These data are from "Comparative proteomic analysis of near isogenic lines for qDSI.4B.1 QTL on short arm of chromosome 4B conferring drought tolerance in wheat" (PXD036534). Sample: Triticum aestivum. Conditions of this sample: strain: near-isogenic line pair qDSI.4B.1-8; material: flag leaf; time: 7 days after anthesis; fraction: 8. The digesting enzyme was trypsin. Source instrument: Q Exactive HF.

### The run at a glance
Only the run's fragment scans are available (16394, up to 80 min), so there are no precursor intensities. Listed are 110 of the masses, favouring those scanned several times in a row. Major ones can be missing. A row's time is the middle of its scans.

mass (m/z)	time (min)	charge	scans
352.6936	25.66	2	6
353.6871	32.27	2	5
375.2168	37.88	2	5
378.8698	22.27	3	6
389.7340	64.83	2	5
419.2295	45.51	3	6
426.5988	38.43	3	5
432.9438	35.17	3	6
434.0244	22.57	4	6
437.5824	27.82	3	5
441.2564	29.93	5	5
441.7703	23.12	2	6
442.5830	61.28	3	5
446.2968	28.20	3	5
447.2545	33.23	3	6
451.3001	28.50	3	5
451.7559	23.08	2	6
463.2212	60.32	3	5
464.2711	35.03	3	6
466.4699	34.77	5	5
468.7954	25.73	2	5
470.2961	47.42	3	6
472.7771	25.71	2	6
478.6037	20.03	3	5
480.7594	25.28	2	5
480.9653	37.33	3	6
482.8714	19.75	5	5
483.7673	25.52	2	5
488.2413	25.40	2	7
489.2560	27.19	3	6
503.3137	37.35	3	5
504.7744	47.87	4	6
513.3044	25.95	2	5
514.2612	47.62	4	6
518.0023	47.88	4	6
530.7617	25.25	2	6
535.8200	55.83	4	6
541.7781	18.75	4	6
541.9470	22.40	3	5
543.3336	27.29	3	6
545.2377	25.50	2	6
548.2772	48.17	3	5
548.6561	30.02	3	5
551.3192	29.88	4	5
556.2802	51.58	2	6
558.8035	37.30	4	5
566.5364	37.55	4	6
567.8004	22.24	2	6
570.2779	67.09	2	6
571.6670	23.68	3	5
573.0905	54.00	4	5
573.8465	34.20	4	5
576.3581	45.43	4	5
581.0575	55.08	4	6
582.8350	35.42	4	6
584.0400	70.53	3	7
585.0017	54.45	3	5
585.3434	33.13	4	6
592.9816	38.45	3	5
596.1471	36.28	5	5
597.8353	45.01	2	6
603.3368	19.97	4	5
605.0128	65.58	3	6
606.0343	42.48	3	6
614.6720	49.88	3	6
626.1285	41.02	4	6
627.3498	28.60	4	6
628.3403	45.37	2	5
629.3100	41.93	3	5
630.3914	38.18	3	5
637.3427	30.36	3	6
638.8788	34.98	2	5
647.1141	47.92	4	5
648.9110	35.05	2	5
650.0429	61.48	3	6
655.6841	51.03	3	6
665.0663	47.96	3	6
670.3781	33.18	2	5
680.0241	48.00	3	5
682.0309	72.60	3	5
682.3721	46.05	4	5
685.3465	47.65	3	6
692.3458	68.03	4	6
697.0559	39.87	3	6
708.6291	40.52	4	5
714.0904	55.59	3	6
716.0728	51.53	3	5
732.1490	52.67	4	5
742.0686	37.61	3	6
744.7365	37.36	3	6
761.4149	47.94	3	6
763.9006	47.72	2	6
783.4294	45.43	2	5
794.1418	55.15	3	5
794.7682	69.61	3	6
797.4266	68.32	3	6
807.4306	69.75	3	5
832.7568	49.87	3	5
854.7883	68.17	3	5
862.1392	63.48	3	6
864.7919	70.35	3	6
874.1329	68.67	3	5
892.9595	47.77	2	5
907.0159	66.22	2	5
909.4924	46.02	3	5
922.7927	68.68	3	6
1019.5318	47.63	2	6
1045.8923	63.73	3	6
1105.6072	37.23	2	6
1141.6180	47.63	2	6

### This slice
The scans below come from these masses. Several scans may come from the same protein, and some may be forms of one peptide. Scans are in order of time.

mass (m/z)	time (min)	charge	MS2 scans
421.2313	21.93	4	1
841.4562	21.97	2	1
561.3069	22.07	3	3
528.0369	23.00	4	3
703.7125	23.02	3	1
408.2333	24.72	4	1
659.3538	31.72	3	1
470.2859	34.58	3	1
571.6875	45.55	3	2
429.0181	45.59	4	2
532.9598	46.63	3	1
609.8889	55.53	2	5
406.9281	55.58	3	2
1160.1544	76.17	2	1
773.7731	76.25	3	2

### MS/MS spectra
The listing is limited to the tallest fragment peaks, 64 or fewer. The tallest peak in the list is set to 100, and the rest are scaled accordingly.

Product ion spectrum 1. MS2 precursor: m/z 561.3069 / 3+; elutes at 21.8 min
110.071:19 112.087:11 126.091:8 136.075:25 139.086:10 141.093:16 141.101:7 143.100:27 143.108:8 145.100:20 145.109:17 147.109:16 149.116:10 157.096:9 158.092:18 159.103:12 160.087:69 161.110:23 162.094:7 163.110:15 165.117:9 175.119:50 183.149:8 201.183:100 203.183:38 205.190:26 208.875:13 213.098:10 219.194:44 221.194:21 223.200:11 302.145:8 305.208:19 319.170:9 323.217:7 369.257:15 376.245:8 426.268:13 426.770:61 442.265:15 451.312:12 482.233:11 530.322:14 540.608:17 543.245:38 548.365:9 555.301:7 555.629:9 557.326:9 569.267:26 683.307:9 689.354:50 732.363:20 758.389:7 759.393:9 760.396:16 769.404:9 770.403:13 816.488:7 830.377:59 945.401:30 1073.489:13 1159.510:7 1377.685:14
Sequence: [iTRAQ8plex]-K[iTRAQ8plex]DFNSYGSR
Estimated probability: 99%
Identified fragments:
Imm-R-NH3 112.087
Imm-Y 136.075
y1-NH3 158.092
y3++ 160.087
y1 175.119
y3-NH3 302.145
whole tag 305.208
y3 319.170
b1++ 369.257
b2++ 426.770
y4 482.233
p-H2O+++ 555.301
p-NH3+++ 555.629
b4++ 557.326
y5 569.267
y6 683.307
y7 830.377
y8 945.401

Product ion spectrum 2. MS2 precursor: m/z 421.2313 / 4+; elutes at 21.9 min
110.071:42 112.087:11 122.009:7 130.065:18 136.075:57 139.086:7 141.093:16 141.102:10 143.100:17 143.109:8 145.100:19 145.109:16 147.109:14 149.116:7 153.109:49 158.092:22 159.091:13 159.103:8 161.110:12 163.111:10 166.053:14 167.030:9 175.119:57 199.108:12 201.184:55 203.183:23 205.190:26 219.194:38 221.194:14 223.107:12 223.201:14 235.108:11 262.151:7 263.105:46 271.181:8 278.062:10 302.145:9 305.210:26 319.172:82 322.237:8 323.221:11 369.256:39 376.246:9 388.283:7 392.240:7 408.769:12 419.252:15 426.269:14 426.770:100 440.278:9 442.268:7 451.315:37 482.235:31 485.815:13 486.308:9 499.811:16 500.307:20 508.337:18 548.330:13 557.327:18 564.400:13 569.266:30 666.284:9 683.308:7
The same neutral mass as scan 1, at another charge and at about the same time. The peaks in common include that scan's b1++, b2++, b4++, y1, y3, y4, y5 and y6.
Sequence: [iTRAQ8plex]-K[iTRAQ8plex]DFNSYGSR
Estimated probability: 99%
Identified fragments:
Imm-R-NH3 112.087
Imm-Y 136.075
y1-NH3 158.092
y1 175.119
y2 262.151
y3-NH3 302.145
whole tag 305.210
y3 319.172
b1++ 369.256
b2++ 426.770
y4 482.235
b3++ 500.307
b4++ 557.327
y5 569.266
y6-NH3 666.284
y6 683.308

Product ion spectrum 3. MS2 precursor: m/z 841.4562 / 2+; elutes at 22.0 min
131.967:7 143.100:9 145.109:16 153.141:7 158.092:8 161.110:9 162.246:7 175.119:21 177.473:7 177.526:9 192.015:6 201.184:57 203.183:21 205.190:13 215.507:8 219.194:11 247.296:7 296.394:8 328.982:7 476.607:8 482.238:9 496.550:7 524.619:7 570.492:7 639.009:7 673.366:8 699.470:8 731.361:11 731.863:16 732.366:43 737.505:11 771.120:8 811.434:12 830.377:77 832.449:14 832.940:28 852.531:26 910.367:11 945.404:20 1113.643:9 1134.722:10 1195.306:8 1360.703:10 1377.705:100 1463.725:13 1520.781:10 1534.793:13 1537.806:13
The same neutral mass as scan 1, at another charge and at about the same time. Shared peaks include that scan's y1, y4, y7 and y8.
Sequence: [iTRAQ8plex]-K[iTRAQ8plex]DFNSYGSR
Estimated probability: 99%
Identified fragments:
y1-NH3 158.092
y1 175.119
y4 482.238
b6-H2O++ 673.366
b1 737.505
y7 830.377
p-H2O++ 832.449
p-NH3++ 832.940
b2 852.531
y8 945.404
b4 1113.643

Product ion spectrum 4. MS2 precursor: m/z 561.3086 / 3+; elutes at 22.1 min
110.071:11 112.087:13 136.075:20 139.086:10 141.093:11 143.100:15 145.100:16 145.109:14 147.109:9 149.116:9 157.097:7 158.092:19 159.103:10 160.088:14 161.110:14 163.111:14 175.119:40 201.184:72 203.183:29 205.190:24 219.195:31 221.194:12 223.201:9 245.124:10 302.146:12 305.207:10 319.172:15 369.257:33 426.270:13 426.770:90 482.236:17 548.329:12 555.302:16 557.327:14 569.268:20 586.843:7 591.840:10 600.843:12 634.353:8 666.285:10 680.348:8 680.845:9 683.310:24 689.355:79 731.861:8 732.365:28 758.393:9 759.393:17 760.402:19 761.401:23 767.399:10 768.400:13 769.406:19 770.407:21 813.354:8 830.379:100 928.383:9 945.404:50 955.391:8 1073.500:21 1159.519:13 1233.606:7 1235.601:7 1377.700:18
The same precursor as scan 1 and at about the same time. Shared peaks include that scan's y1, y3, y3++, y4, y5, y6, y7 and y8.
Sequence: [iTRAQ8plex]-K[iTRAQ8plex]DFNSYGSR
Estimated probability: 99%
Identified fragments:
Imm-R-NH3 112.087
Imm-Y 136.075
y1-NH3 158.092
y3++ 160.088
y1 175.119
y2-NH3 245.124
y3-NH3 302.146
y3 319.172
b1++ 369.257
b2++ 426.770
y4 482.236
b4-H2O++ 548.329
p-H2O+++ 555.302
b4++ 557.327
y5 569.268
b5-H2O++ 591.840
b5++ 600.843
y6-NH3 666.285
y6 683.310
y7-NH3 813.354
y7 830.379
y8-NH3 928.383
y8 945.404

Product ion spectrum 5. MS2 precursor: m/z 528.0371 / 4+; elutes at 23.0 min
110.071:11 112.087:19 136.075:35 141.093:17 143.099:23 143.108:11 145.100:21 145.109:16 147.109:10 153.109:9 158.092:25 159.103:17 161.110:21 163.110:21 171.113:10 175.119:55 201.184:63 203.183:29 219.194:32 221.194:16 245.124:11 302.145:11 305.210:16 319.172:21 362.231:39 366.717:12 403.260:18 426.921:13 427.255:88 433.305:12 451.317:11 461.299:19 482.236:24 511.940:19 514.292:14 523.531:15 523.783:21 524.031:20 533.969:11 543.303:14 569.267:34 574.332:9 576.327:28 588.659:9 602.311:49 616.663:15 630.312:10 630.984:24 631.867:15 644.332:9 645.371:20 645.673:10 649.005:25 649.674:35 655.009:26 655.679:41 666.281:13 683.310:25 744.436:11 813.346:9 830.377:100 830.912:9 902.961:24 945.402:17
Relative to scan 4, this peptide measures about 427.22 Da heavier. Shared peaks include scan 4's y1, y3, y4, y5, y6, y7 and y8.
Sequence: [iTRAQ8plex]-GVDRK[iTRAQ8plex]DFNSYGSR
Estimated probability: 99%
Identified fragments:
Imm-R-NH3 112.087
Imm-Y 136.075
y1-NH3 158.092
y1 175.119
y2-NH3 245.124
y3-NH3 302.145
whole tag 305.210
y3 319.172
b1 362.231
b4++ 366.717
b6+++ 427.255
a2 433.305
b2 461.299
y4 482.236
y10+++ 511.940
b8+++ 514.292
p-H2O++++ 523.531
p-NH3++++ 523.783
p-NH3++++ isotope 524.031
b9+++ 543.303
y5 569.267
b3 576.327
b11+++ 616.663
b6-NH3++ 631.867
b12+++ 645.673
y6-NH3 666.281
y6 683.310
y7-NH3 813.346
y7 830.377
y8 945.402

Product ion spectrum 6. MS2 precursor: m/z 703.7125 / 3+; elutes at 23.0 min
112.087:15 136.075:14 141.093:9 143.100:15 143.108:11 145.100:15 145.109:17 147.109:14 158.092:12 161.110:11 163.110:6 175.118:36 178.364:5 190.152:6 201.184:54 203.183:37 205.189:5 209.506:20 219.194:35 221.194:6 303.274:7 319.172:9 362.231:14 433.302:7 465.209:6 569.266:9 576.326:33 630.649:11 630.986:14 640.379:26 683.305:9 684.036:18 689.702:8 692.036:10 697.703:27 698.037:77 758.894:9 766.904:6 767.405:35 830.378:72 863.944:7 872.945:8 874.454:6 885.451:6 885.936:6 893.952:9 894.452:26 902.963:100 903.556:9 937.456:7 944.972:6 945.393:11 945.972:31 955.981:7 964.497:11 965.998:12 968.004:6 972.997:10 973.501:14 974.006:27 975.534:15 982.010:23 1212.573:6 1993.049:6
The same neutral mass as scan 5, in a different charge state and at about the same time. Recurring here: that scan's b1, b3, y1, y3, y5, y6, y7 and y8.
Sequence: [iTRAQ8plex]-GVDRK[iTRAQ8plex]DFNSYGSR
Estimated probability: 99%
Identified fragments:
Imm-R-NH3 112.087
Imm-Y 136.075
y1-NH3 158.092
y1 175.118
y3 319.172
b1 362.231
a2 433.302
y4-NH3 465.209
y5 569.266
b3 576.326
b6++ 640.379
y6 683.305
p-H2O+++ 697.703
p-NH3+++ 698.037
y10-NH3++ 758.894
y10++ 767.405
y7 830.378
y12++ 874.454
y8 945.393
b12++ 968.004

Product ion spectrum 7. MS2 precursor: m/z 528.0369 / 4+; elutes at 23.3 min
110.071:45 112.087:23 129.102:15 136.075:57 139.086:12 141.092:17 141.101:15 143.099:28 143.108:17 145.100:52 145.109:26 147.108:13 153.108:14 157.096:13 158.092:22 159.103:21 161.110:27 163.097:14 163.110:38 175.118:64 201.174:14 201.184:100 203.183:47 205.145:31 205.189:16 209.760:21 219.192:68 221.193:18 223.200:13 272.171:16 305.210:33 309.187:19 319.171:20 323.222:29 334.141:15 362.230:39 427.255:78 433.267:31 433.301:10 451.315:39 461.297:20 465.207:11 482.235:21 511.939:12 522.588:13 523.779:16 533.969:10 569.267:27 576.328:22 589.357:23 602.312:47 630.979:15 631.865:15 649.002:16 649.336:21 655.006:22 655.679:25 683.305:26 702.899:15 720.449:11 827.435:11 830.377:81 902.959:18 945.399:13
Same precursor as scan 5 and at about the same time. The peaks in common include that scan's y1, y3, y4, y5, y6, y7, y8 and y10+++.
Sequence: [iTRAQ8plex]-GVDRK[iTRAQ8plex]DFNSYGSR
Estimated probability: 99%
Identified fragments:
Imm-R-NH3 112.087
Imm-Y 136.075
y1-NH3 158.092
y1 175.118
whole tag 305.210
y3 319.171
b1 362.230
b6+++ 427.255
a2 433.301
b2 461.297
y4-NH3 465.207
y4 482.235
y10+++ 511.939
p-NH3++++ 523.779
y5 569.267
b3 576.328
b6-NH3++ 631.865
y6 683.305
y7 830.377
y8 945.399

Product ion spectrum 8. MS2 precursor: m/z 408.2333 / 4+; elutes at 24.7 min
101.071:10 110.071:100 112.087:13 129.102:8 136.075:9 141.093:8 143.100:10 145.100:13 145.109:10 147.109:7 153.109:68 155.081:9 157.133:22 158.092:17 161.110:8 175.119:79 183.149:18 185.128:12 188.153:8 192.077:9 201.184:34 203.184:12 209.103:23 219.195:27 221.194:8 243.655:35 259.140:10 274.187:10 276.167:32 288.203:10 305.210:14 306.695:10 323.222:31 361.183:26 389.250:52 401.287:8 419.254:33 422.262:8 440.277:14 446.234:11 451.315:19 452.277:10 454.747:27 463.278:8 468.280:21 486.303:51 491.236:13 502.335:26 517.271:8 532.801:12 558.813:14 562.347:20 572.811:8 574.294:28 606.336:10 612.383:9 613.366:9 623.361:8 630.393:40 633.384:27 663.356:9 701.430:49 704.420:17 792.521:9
Sequence: [iTRAQ8plex]-NFEGRVHPLTR
Estimated probability: 99%
Identified fragments:
Imm-H 110.071
Imm-R-NH3 112.087
y1-NH3 158.092
y1 175.119
y4++ 243.655
y2-NH3 259.140
y2 276.167
whole tag 305.210
y3 389.250
b1 419.254
b5-NH3++ 446.234
b5++ 454.747
y8++ 468.280
y4 486.303
y9++ 532.801
b7++ 572.811
y10++ 606.336
y5 623.361
y6-H2O 704.420

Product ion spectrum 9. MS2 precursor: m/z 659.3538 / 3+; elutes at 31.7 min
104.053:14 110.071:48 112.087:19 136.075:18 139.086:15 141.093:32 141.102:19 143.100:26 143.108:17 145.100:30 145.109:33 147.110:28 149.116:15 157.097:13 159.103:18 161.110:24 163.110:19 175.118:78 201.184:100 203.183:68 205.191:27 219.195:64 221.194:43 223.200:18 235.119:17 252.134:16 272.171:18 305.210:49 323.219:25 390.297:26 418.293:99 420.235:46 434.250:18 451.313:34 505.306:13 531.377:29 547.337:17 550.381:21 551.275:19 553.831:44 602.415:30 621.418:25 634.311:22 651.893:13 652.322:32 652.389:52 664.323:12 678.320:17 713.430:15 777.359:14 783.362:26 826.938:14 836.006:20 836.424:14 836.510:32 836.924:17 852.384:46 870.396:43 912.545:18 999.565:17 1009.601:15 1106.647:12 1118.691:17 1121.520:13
Sequence: [iTRAQ8plex]-DMTMSPPGPHAVK[iTRAQ8plex]
Estimated probability: 99%
Identified fragments:
Imm-M 104.053
Imm-H 110.071
int(PPG) 252.134
whole tag 305.210
b1 420.235
y1 451.313
y7++ 505.306
y2 550.381
b2 551.275
y8++ 553.831
y3 621.418
b3-H2O 634.311
b3 652.322
b10++ 678.320
b4 783.362
b5-H2O 852.384
b5 870.396
y6 912.545
y7 1009.601
y8 1106.647
b8 1121.520

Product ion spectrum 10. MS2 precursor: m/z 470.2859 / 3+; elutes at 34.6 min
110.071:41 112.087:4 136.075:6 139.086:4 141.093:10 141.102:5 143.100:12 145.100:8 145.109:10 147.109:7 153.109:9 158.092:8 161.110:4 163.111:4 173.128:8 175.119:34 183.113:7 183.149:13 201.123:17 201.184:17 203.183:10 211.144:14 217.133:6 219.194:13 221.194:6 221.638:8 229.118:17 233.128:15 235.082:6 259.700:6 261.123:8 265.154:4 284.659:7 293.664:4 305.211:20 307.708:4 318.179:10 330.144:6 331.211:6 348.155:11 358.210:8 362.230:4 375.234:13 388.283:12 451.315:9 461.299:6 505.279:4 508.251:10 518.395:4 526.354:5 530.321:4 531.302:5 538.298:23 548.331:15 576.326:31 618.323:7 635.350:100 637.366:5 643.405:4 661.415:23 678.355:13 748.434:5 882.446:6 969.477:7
Sequence: IDK[iTRAQ8plex]LPYSIR
Estimated probability: 99%
Identified fragments:
Imm-R-NH3 112.087
Imm-Y 136.075
y1-NH3 158.092
y1 175.119
a2 201.123
b2 229.118
whole tag 305.211
y5++ 318.179
int(PYS-H2O) 330.144
b3++ 331.211
int(PYS) 348.155
y3-NH3 358.210
y3 375.234
y4 538.298
y5-NH3 618.323
y5 635.350
b3-H2O 643.405
b3 661.415
y6 748.434

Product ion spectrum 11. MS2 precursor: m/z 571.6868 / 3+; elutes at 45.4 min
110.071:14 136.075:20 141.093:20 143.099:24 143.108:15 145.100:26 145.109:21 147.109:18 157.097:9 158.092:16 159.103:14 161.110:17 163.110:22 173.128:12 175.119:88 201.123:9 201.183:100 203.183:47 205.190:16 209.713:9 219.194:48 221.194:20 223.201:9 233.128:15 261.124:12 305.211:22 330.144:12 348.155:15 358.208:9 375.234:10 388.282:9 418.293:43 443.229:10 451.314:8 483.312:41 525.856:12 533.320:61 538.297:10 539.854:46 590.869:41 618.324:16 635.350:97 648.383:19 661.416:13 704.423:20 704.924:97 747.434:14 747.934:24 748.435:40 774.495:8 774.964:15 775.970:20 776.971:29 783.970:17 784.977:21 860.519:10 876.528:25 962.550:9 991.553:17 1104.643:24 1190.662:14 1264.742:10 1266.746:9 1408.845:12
Relative to scan 10, the neutral mass is about 304.20 Da heavier. Shared peaks include that scan's y1, y3, y4, y5 and y6. Moved by the same mass, divided by the ion's charge: scan 10's b2 to 533.320, b3++ to 483.312.
Sequence: [iTRAQ8plex]-IDK[iTRAQ8plex]LPYSIR
Estimated probability: 99%
Identified fragments:
Imm-Y 136.075
y1-NH3 158.092
int(SI-CO) 173.128
y1 175.119
int(SI) 201.123
int(PY-CO) 233.128
int(PY) 261.124
whole tag 305.211
int(PYS-H2O) 330.144
int(PYS) 348.155
y3-NH3 358.208
y3 375.234
b1 418.293
b3++ 483.312
b2 533.320
y4 538.297
b4++ 539.854
y7++ 590.869
y5-NH3 618.324
y5 635.350
y8++ 648.383
int(DK[iTRAQ8plex]L) 661.416
b7-H2O++ 704.423
y6 748.435

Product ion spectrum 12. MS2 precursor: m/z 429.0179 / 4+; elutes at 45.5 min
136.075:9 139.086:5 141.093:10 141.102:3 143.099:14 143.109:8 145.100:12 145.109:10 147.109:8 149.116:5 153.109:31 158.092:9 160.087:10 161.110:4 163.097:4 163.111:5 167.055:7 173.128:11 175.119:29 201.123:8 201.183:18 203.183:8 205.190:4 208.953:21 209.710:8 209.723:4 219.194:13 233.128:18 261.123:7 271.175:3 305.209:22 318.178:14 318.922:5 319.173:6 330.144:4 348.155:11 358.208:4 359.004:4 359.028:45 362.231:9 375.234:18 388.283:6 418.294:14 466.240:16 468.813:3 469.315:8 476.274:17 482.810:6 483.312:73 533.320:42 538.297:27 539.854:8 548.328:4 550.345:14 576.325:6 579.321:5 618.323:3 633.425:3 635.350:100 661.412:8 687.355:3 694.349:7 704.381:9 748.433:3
The same neutral mass as scan 11, in a different charge state and at about the same time. The peaks in common include that scan's b2, b3++, b4++, y1, y3, y4, y5 and y6.
Sequence: [iTRAQ8plex]-IDK[iTRAQ8plex]LPYSIR
Estimated probability: 99%
Identified fragments:
Imm-Y 136.075
y1-NH3 158.092
int(SI-CO) 173.128
y1 175.119
int(SI) 201.123
int(PY-CO) 233.128
int(PY) 261.123
y2-NH3 271.175
whole tag 305.209
y5++ 318.178
int(PYS-H2O) 330.144
int(PYS) 348.155
y3-NH3 358.208
y3 375.234
b1 418.294
b3++ 483.312
b2 533.320
y4 538.297
b4++ 539.854
y5-NH3 618.323
y5 635.350
int(DK[iTRAQ8plex]L) 661.412
y6 748.433

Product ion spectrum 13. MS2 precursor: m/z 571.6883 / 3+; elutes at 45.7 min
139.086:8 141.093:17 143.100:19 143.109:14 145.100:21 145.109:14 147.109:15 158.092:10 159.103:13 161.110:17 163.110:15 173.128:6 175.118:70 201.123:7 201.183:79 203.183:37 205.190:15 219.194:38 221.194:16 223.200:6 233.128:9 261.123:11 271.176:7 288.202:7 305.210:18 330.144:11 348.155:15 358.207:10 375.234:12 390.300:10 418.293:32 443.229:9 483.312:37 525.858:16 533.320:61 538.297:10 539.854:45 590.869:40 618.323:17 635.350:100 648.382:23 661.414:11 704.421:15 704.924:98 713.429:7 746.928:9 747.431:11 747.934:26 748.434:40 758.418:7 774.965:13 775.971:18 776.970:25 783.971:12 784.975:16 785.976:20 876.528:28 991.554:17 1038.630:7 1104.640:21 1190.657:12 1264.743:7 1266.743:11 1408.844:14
The same neutral mass as scan 12, in a different charge state and at about the same time. The peaks in common include scan 12's b2, b3++, b4++, y1, y3, y4, y5 and y6.
Sequence: [iTRAQ8plex]-IDK[iTRAQ8plex]LPYSIR
Estimated probability: 99%
Identified fragments:
y1-NH3 158.092
int(SI-CO) 173.128
y1 175.118
int(SI) 201.123
int(PY-CO) 233.128
int(PY) 261.123
y2-NH3 271.176
y2 288.202
whole tag 305.210
int(PYS-H2O) 330.144
int(PYS) 348.155
y3-NH3 358.207
y3 375.234
a1 390.300
b1 418.293
b3++ 483.312
b2 533.320
y4 538.297
b4++ 539.854
y7++ 590.869
y5-NH3 618.323
y5 635.350
y8++ 648.382
int(DK[iTRAQ8plex]L) 661.414
b7-H2O++ 704.421
b7++ 713.429
y6 748.434

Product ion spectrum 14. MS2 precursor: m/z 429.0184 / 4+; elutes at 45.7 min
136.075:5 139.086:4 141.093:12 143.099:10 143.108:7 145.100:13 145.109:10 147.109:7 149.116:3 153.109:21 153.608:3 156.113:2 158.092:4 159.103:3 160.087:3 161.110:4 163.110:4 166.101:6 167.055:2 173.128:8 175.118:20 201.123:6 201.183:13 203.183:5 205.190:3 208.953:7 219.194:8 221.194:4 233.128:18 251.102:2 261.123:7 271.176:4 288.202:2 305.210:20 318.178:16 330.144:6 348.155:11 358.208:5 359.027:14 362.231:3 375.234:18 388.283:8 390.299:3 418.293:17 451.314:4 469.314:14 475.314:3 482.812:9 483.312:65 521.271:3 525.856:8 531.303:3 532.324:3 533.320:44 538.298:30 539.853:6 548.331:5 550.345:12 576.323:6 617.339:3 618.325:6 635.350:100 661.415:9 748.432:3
Same neutral mass as scan 13, at another charge and at about the same time. Recurring here: that scan's b3++, b4++, y1, y2, y3, y4, y5 and y6.
Sequence: [iTRAQ8plex]-IDK[iTRAQ8plex]LPYSIR
Estimated probability: 99%
Identified fragments:
Imm-Y 136.075
y1-NH3 158.092
int(SI-CO) 173.128
y1 175.118
int(SI) 201.123
int(PY-CO) 233.128
int(YS) 251.102
int(PY) 261.123
y2-NH3 271.176
y2 288.202
whole tag 305.210
y5++ 318.178
int(PYS-H2O) 330.144
int(PYS) 348.155
y3-NH3 358.208
y3 375.234
a1 390.299
b1 418.293
b3++ 483.312
y4-NH3 521.271
b2 533.320
y4 538.298
b4++ 539.853
int(DK[iTRAQ8plex]) 548.331
y5-H2O 617.339
y5-NH3 618.325
y5 635.350
int(DK[iTRAQ8plex]L) 661.415
y6 748.432

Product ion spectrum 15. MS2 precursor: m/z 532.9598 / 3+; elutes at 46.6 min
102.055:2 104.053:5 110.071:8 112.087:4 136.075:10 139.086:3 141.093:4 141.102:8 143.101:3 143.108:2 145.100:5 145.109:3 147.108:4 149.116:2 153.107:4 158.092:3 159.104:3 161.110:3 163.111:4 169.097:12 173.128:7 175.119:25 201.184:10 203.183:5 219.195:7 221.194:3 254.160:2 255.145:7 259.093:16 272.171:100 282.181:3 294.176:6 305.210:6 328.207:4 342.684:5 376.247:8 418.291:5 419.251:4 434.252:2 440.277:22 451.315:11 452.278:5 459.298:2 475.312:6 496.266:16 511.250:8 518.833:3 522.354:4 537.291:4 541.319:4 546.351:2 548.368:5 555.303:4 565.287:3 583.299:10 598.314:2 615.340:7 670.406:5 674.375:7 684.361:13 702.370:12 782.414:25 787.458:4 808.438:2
Sequence: [iTRAQ8plex]-FYSLPALNDPR
Estimated probability: 99%
Identified fragments:
Imm-R-NH3 112.087
Imm-Y 136.075
int(PA-CO) 141.102
y1-NH3 158.092
int(PA) 169.097
y1 175.119
y2-H2O 254.160
y2-NH3 255.145
y2 272.171
int(LPA) 282.181
whole tag 305.210
b1 452.278
int(PALND) 511.250
b2 615.340
a3 674.375
b3-H2O 684.361
b3 702.370
y7 782.414

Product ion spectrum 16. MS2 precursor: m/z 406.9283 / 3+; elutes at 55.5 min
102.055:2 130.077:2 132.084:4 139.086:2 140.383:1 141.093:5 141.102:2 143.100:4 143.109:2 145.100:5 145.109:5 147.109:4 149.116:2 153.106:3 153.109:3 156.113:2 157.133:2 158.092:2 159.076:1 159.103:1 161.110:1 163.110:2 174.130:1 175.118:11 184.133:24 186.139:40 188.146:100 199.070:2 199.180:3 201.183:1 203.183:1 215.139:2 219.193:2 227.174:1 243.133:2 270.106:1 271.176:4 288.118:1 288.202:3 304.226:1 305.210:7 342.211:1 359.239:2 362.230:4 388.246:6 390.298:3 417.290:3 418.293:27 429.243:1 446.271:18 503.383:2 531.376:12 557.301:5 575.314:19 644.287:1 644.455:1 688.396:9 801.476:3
Sequence: [iTRAQ8plex]-ILLESAIR
Estimated probability: 99%
Identified fragments:
Imm-E 102.055
y1-NH3 158.092
y1 175.118
int(ESA-H2O) 270.106
y2-NH3 271.176
int(ESA) 288.118
y2 288.202
whole tag 305.210
y3-NH3 342.211
y3 359.239
a1 390.298
b1 418.293
y4-NH3 429.243
y4 446.271
a2 503.383
b2 531.376
y5-H2O 557.301
y5 575.314
y6 688.396
y7 801.476

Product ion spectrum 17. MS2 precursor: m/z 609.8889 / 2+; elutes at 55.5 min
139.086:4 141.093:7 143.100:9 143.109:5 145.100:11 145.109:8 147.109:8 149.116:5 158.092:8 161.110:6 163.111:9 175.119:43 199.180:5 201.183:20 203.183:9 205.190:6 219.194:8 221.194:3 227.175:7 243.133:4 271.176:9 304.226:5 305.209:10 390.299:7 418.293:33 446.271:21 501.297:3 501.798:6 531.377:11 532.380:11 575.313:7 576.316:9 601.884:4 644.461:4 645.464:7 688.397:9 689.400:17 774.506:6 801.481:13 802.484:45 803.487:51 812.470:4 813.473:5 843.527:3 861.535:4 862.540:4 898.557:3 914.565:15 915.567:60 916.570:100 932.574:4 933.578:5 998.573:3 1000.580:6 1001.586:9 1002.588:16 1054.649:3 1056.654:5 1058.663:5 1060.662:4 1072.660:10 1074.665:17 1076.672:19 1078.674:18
The same neutral mass as scan 16, at another charge and at about the same time. The peaks in common include scan 16's b1, b2, y1, y4, y5, y6 and y7.
Sequence: [iTRAQ8plex]-ILLESAIR
Estimated probability: 99%
Identified fragments:
y1-NH3 158.092
y1 175.119
y2-NH3 271.176
whole tag 305.209
a1 390.299
b1 418.293
y4 446.271
b2 531.377
y5 575.313
b3 644.461
y6 688.397
y7 801.481

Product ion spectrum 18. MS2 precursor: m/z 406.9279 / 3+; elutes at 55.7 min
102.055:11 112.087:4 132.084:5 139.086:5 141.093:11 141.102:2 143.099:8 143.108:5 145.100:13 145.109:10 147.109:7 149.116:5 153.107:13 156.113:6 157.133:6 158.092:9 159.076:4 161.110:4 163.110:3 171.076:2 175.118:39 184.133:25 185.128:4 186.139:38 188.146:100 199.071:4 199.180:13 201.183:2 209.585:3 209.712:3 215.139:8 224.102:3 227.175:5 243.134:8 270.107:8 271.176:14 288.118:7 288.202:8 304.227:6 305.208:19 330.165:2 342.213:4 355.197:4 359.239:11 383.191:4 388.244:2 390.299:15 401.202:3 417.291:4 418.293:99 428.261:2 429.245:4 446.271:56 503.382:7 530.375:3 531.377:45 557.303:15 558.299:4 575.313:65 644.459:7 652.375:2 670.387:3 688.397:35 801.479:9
Same precursor as scan 16 and at about the same time. The peaks in common include scan 16's b2, y1, y2, y3, y4, y5, y6 and y7.
Sequence: [iTRAQ8plex]-ILLESAIR
Estimated probability: 99%
Identified fragments:
Imm-E 102.055
Imm-R-NH3 112.087
int(AI-CO) 157.133
y1-NH3 158.092
int(SA) 159.076
y1 175.118
int(AI) 185.128
int(LL-CO) 199.180
int(LE-CO) 215.139
int(LL) 227.175
int(LE) 243.134
int(ESA-H2O) 270.107
y2-NH3 271.176
int(ESA) 288.118
y2 288.202
int(LES) 330.165
y3-NH3 342.213
y3 359.239
a1 390.299
int(LESA) 401.202
b1 418.293
y4-H2O 428.261
y4-NH3 429.245
y4 446.271
a2 503.382
b2 531.377
y5-H2O 557.303
y5 575.313
b3 644.459
y6-H2O 670.387
y6 688.397
y7 801.479

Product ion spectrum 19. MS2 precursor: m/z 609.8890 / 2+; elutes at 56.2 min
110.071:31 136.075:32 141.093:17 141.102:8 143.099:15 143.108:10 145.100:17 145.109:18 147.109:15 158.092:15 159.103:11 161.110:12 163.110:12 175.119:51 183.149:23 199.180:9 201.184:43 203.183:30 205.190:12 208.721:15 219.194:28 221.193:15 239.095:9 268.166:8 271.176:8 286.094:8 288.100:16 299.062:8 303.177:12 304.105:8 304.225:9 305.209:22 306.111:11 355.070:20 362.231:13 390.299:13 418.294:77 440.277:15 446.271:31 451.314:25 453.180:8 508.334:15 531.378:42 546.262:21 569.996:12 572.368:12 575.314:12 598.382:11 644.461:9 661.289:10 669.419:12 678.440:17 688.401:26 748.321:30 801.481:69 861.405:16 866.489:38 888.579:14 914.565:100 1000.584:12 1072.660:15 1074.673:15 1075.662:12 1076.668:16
The same precursor as scan 17. Shared peaks include that scan's b1, b2, b3, y1, y4, y5, y6 and y7.
Sequence: [iTRAQ8plex]-ILLESAIR
Estimated probability: 99%
Identified fragments:
y1-NH3 158.092
y1 175.119
y2-NH3 271.176
a1 390.299
b1 418.294
y4 446.271
b2 531.378
y5 575.314
b3 644.461
y6 688.401
y7 801.481

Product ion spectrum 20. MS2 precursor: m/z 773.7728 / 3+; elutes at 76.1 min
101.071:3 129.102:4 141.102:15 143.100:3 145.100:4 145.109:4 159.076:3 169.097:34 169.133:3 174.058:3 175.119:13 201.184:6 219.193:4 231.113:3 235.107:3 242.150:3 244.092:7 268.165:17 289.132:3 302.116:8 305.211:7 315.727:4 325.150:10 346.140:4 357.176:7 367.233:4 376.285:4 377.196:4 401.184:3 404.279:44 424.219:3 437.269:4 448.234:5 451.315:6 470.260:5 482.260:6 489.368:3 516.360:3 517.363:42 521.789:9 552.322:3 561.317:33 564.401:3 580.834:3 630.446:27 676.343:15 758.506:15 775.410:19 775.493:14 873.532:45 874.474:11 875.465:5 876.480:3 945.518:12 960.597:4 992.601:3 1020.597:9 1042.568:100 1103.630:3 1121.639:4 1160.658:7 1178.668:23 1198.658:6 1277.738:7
Sequence: [iTRAQ8plex]-VLLQDFTGVPAVVDLAAMR
Estimated probability: 99%
Identified fragments:
Imm-Q 101.071
int(PA-CO) 141.102
int(TG) 159.076
int(PA) 169.097
y1 175.119
int(LQ) 242.150
int(QD) 244.092
int(VPA) 268.165
y2-NH3 289.132
whole tag 305.211
int(LQD) 357.176
int(VPAV) 367.233
a1 376.285
y3 377.196
b1 404.279
y4 448.234
int(LLQD) 470.260
int(PAVVD) 482.260
a2 489.368
b2 517.363
y10++ 521.789
y5 561.317
b3 630.446
y6 676.343
b4 758.506
y7 775.410
b5 873.532
y8 874.474
y9 945.518
a6 992.601
b6 1020.597
y10 1042.568
b7-H2O 1103.630
b7 1121.639
b8-H2O 1160.658
b8 1178.668
y12 1198.658
b9 1277.738

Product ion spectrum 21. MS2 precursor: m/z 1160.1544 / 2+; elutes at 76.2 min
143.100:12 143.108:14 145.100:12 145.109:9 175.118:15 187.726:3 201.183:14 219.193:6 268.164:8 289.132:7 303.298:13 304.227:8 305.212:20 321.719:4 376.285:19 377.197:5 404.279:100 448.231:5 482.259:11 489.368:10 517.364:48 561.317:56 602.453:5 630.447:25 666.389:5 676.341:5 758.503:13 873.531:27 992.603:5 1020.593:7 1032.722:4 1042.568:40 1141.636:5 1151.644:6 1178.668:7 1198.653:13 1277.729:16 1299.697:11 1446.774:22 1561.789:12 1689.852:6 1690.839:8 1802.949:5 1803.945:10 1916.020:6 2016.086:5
The same neutral mass as scan 20, in a different charge state and at about the same time. The peaks in common include scan 20's b9, y1, y3, y4, y5, y6, y10 and y12.
Sequence: [iTRAQ8plex]-VLLQDFTGVPAVVDLAAMR
Estimated probability: 99%
Identified fragments:
y1 175.118
int(VPA) 268.164
y2-NH3 289.132
whole tag 305.212
a1 376.285
y3 377.197
b1 404.279
y4 448.231
int(PAVVD) 482.259
a2 489.368
b2 517.364
y5 561.317
a3 602.453
b3 630.447
y6 676.341
b4 758.503
b5 873.531
a6 992.603
b6 1020.593
y10 1042.568
y11 1141.636
p-NH3++ 1151.644
b8 1178.668
y12 1198.653
b9 1277.729
y13 1299.697
y14 1446.774
y15 1561.789
y16 1689.852
y17 1802.949
y17 isotope 1803.945
y18 1916.020

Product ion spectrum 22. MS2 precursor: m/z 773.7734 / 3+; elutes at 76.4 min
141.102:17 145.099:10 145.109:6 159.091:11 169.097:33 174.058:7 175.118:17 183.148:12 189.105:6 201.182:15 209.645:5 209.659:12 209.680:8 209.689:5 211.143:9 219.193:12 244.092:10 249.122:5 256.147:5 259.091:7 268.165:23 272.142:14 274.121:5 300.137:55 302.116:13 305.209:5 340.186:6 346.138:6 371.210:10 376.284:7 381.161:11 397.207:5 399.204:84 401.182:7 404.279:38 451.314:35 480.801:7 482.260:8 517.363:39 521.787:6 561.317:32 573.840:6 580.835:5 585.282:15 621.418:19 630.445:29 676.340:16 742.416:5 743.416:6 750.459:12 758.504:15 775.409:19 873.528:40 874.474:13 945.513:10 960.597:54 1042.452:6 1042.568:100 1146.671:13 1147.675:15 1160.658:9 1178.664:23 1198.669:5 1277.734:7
The same precursor as scan 20 and at about the same time. Shared peaks include that scan's y5, y6, y7, y8, y9, y10, y10++ and y12.
Sequence: [iTRAQ8plex]-VLLQDFTGVPAVVDLAAMR
Estimated probability: 99%
Identified fragments:
int(PA-CO) 141.102
int(PA) 169.097
y1 175.118
int(QD) 244.092
int(FT) 249.122
int(VPA) 268.165
int(AAM) 274.121
whole tag 305.209
a1 376.284
b1 404.279
int(PAVVD) 482.260
b2 517.363
y10++ 521.787
y5 561.317
b3 630.445
y6 676.340
b4 758.504
y7 775.409
b5 873.528
y8 874.474
y9 945.513
y10 1042.568
b8-H2O 1160.658
b8 1178.664
y12 1198.669
b9 1277.734

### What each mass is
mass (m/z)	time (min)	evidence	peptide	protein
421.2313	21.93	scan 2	[iTRAQ8plex]-K[iTRAQ8plex]DFNSYGSR	Aconitate hydratase (A0A3B6PT84)
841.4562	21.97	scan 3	[iTRAQ8plex]-K[iTRAQ8plex]DFNSYGSR	Aconitate hydratase (A0A3B6PT84)
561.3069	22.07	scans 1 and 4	[iTRAQ8plex]-K[iTRAQ8plex]DFNSYGSR	Aconitate hydratase (A0A3B6PT84)
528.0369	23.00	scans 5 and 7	[iTRAQ8plex]-GVDRK[iTRAQ8plex]DFNSYGSR	Aconitate hydratase (A0A3B6PT84)
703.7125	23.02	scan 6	[iTRAQ8plex]-GVDRK[iTRAQ8plex]DFNSYGSR	Aconitate hydratase (A0A3B6PT84)
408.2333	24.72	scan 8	[iTRAQ8plex]-NFEGRVHPLTR	Aconitate hydratase (A0A3B6PT84)
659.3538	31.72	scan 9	[iTRAQ8plex]-DMTMSPPGPHAVK[iTRAQ8plex]	Aconitate hydratase (A0A3B6PT84)
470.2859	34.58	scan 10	IDK[iTRAQ8plex]LPYSIR	Aconitate hydratase (A0A3B6PT84)
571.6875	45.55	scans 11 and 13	[iTRAQ8plex]-IDK[iTRAQ8plex]LPYSIR	Aconitate hydratase (A0A3B6PT84)
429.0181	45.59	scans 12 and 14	[iTRAQ8plex]-IDK[iTRAQ8plex]LPYSIR	Aconitate hydratase (A0A3B6PT84)
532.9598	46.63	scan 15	[iTRAQ8plex]-FYSLPALNDPR	Aconitate hydratase (A0A3B6PT84)
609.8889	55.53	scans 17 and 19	[iTRAQ8plex]-ILLESAIR	Aconitate hydratase (A0A3B6PT84)
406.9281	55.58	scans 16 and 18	[iTRAQ8plex]-ILLESAIR	Aconitate hydratase (A0A3B6PT84)
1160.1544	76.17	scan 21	[iTRAQ8plex]-VLLQDFTGVPAVVDLAAMR	Aconitate hydratase (A0A3B6PT84)
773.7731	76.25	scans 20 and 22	[iTRAQ8plex]-VLLQDFTGVPAVVDLAAMR	Aconitate hydratase (A0A3B6PT84)

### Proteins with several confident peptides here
- Scans 1, 2, 3, 4, 5, 6, 7, 8, 9, 10, 11, 12, 13, 14, 15, 16, 17, 18, 19, 20, 21 and 22: 8 peptides of Aconitate hydratase (LOC123139919, A0A3B6PT84). These scans cover residues 102-129, 164-182, 618-628, 732-744 and 781-793 of its 977 residues.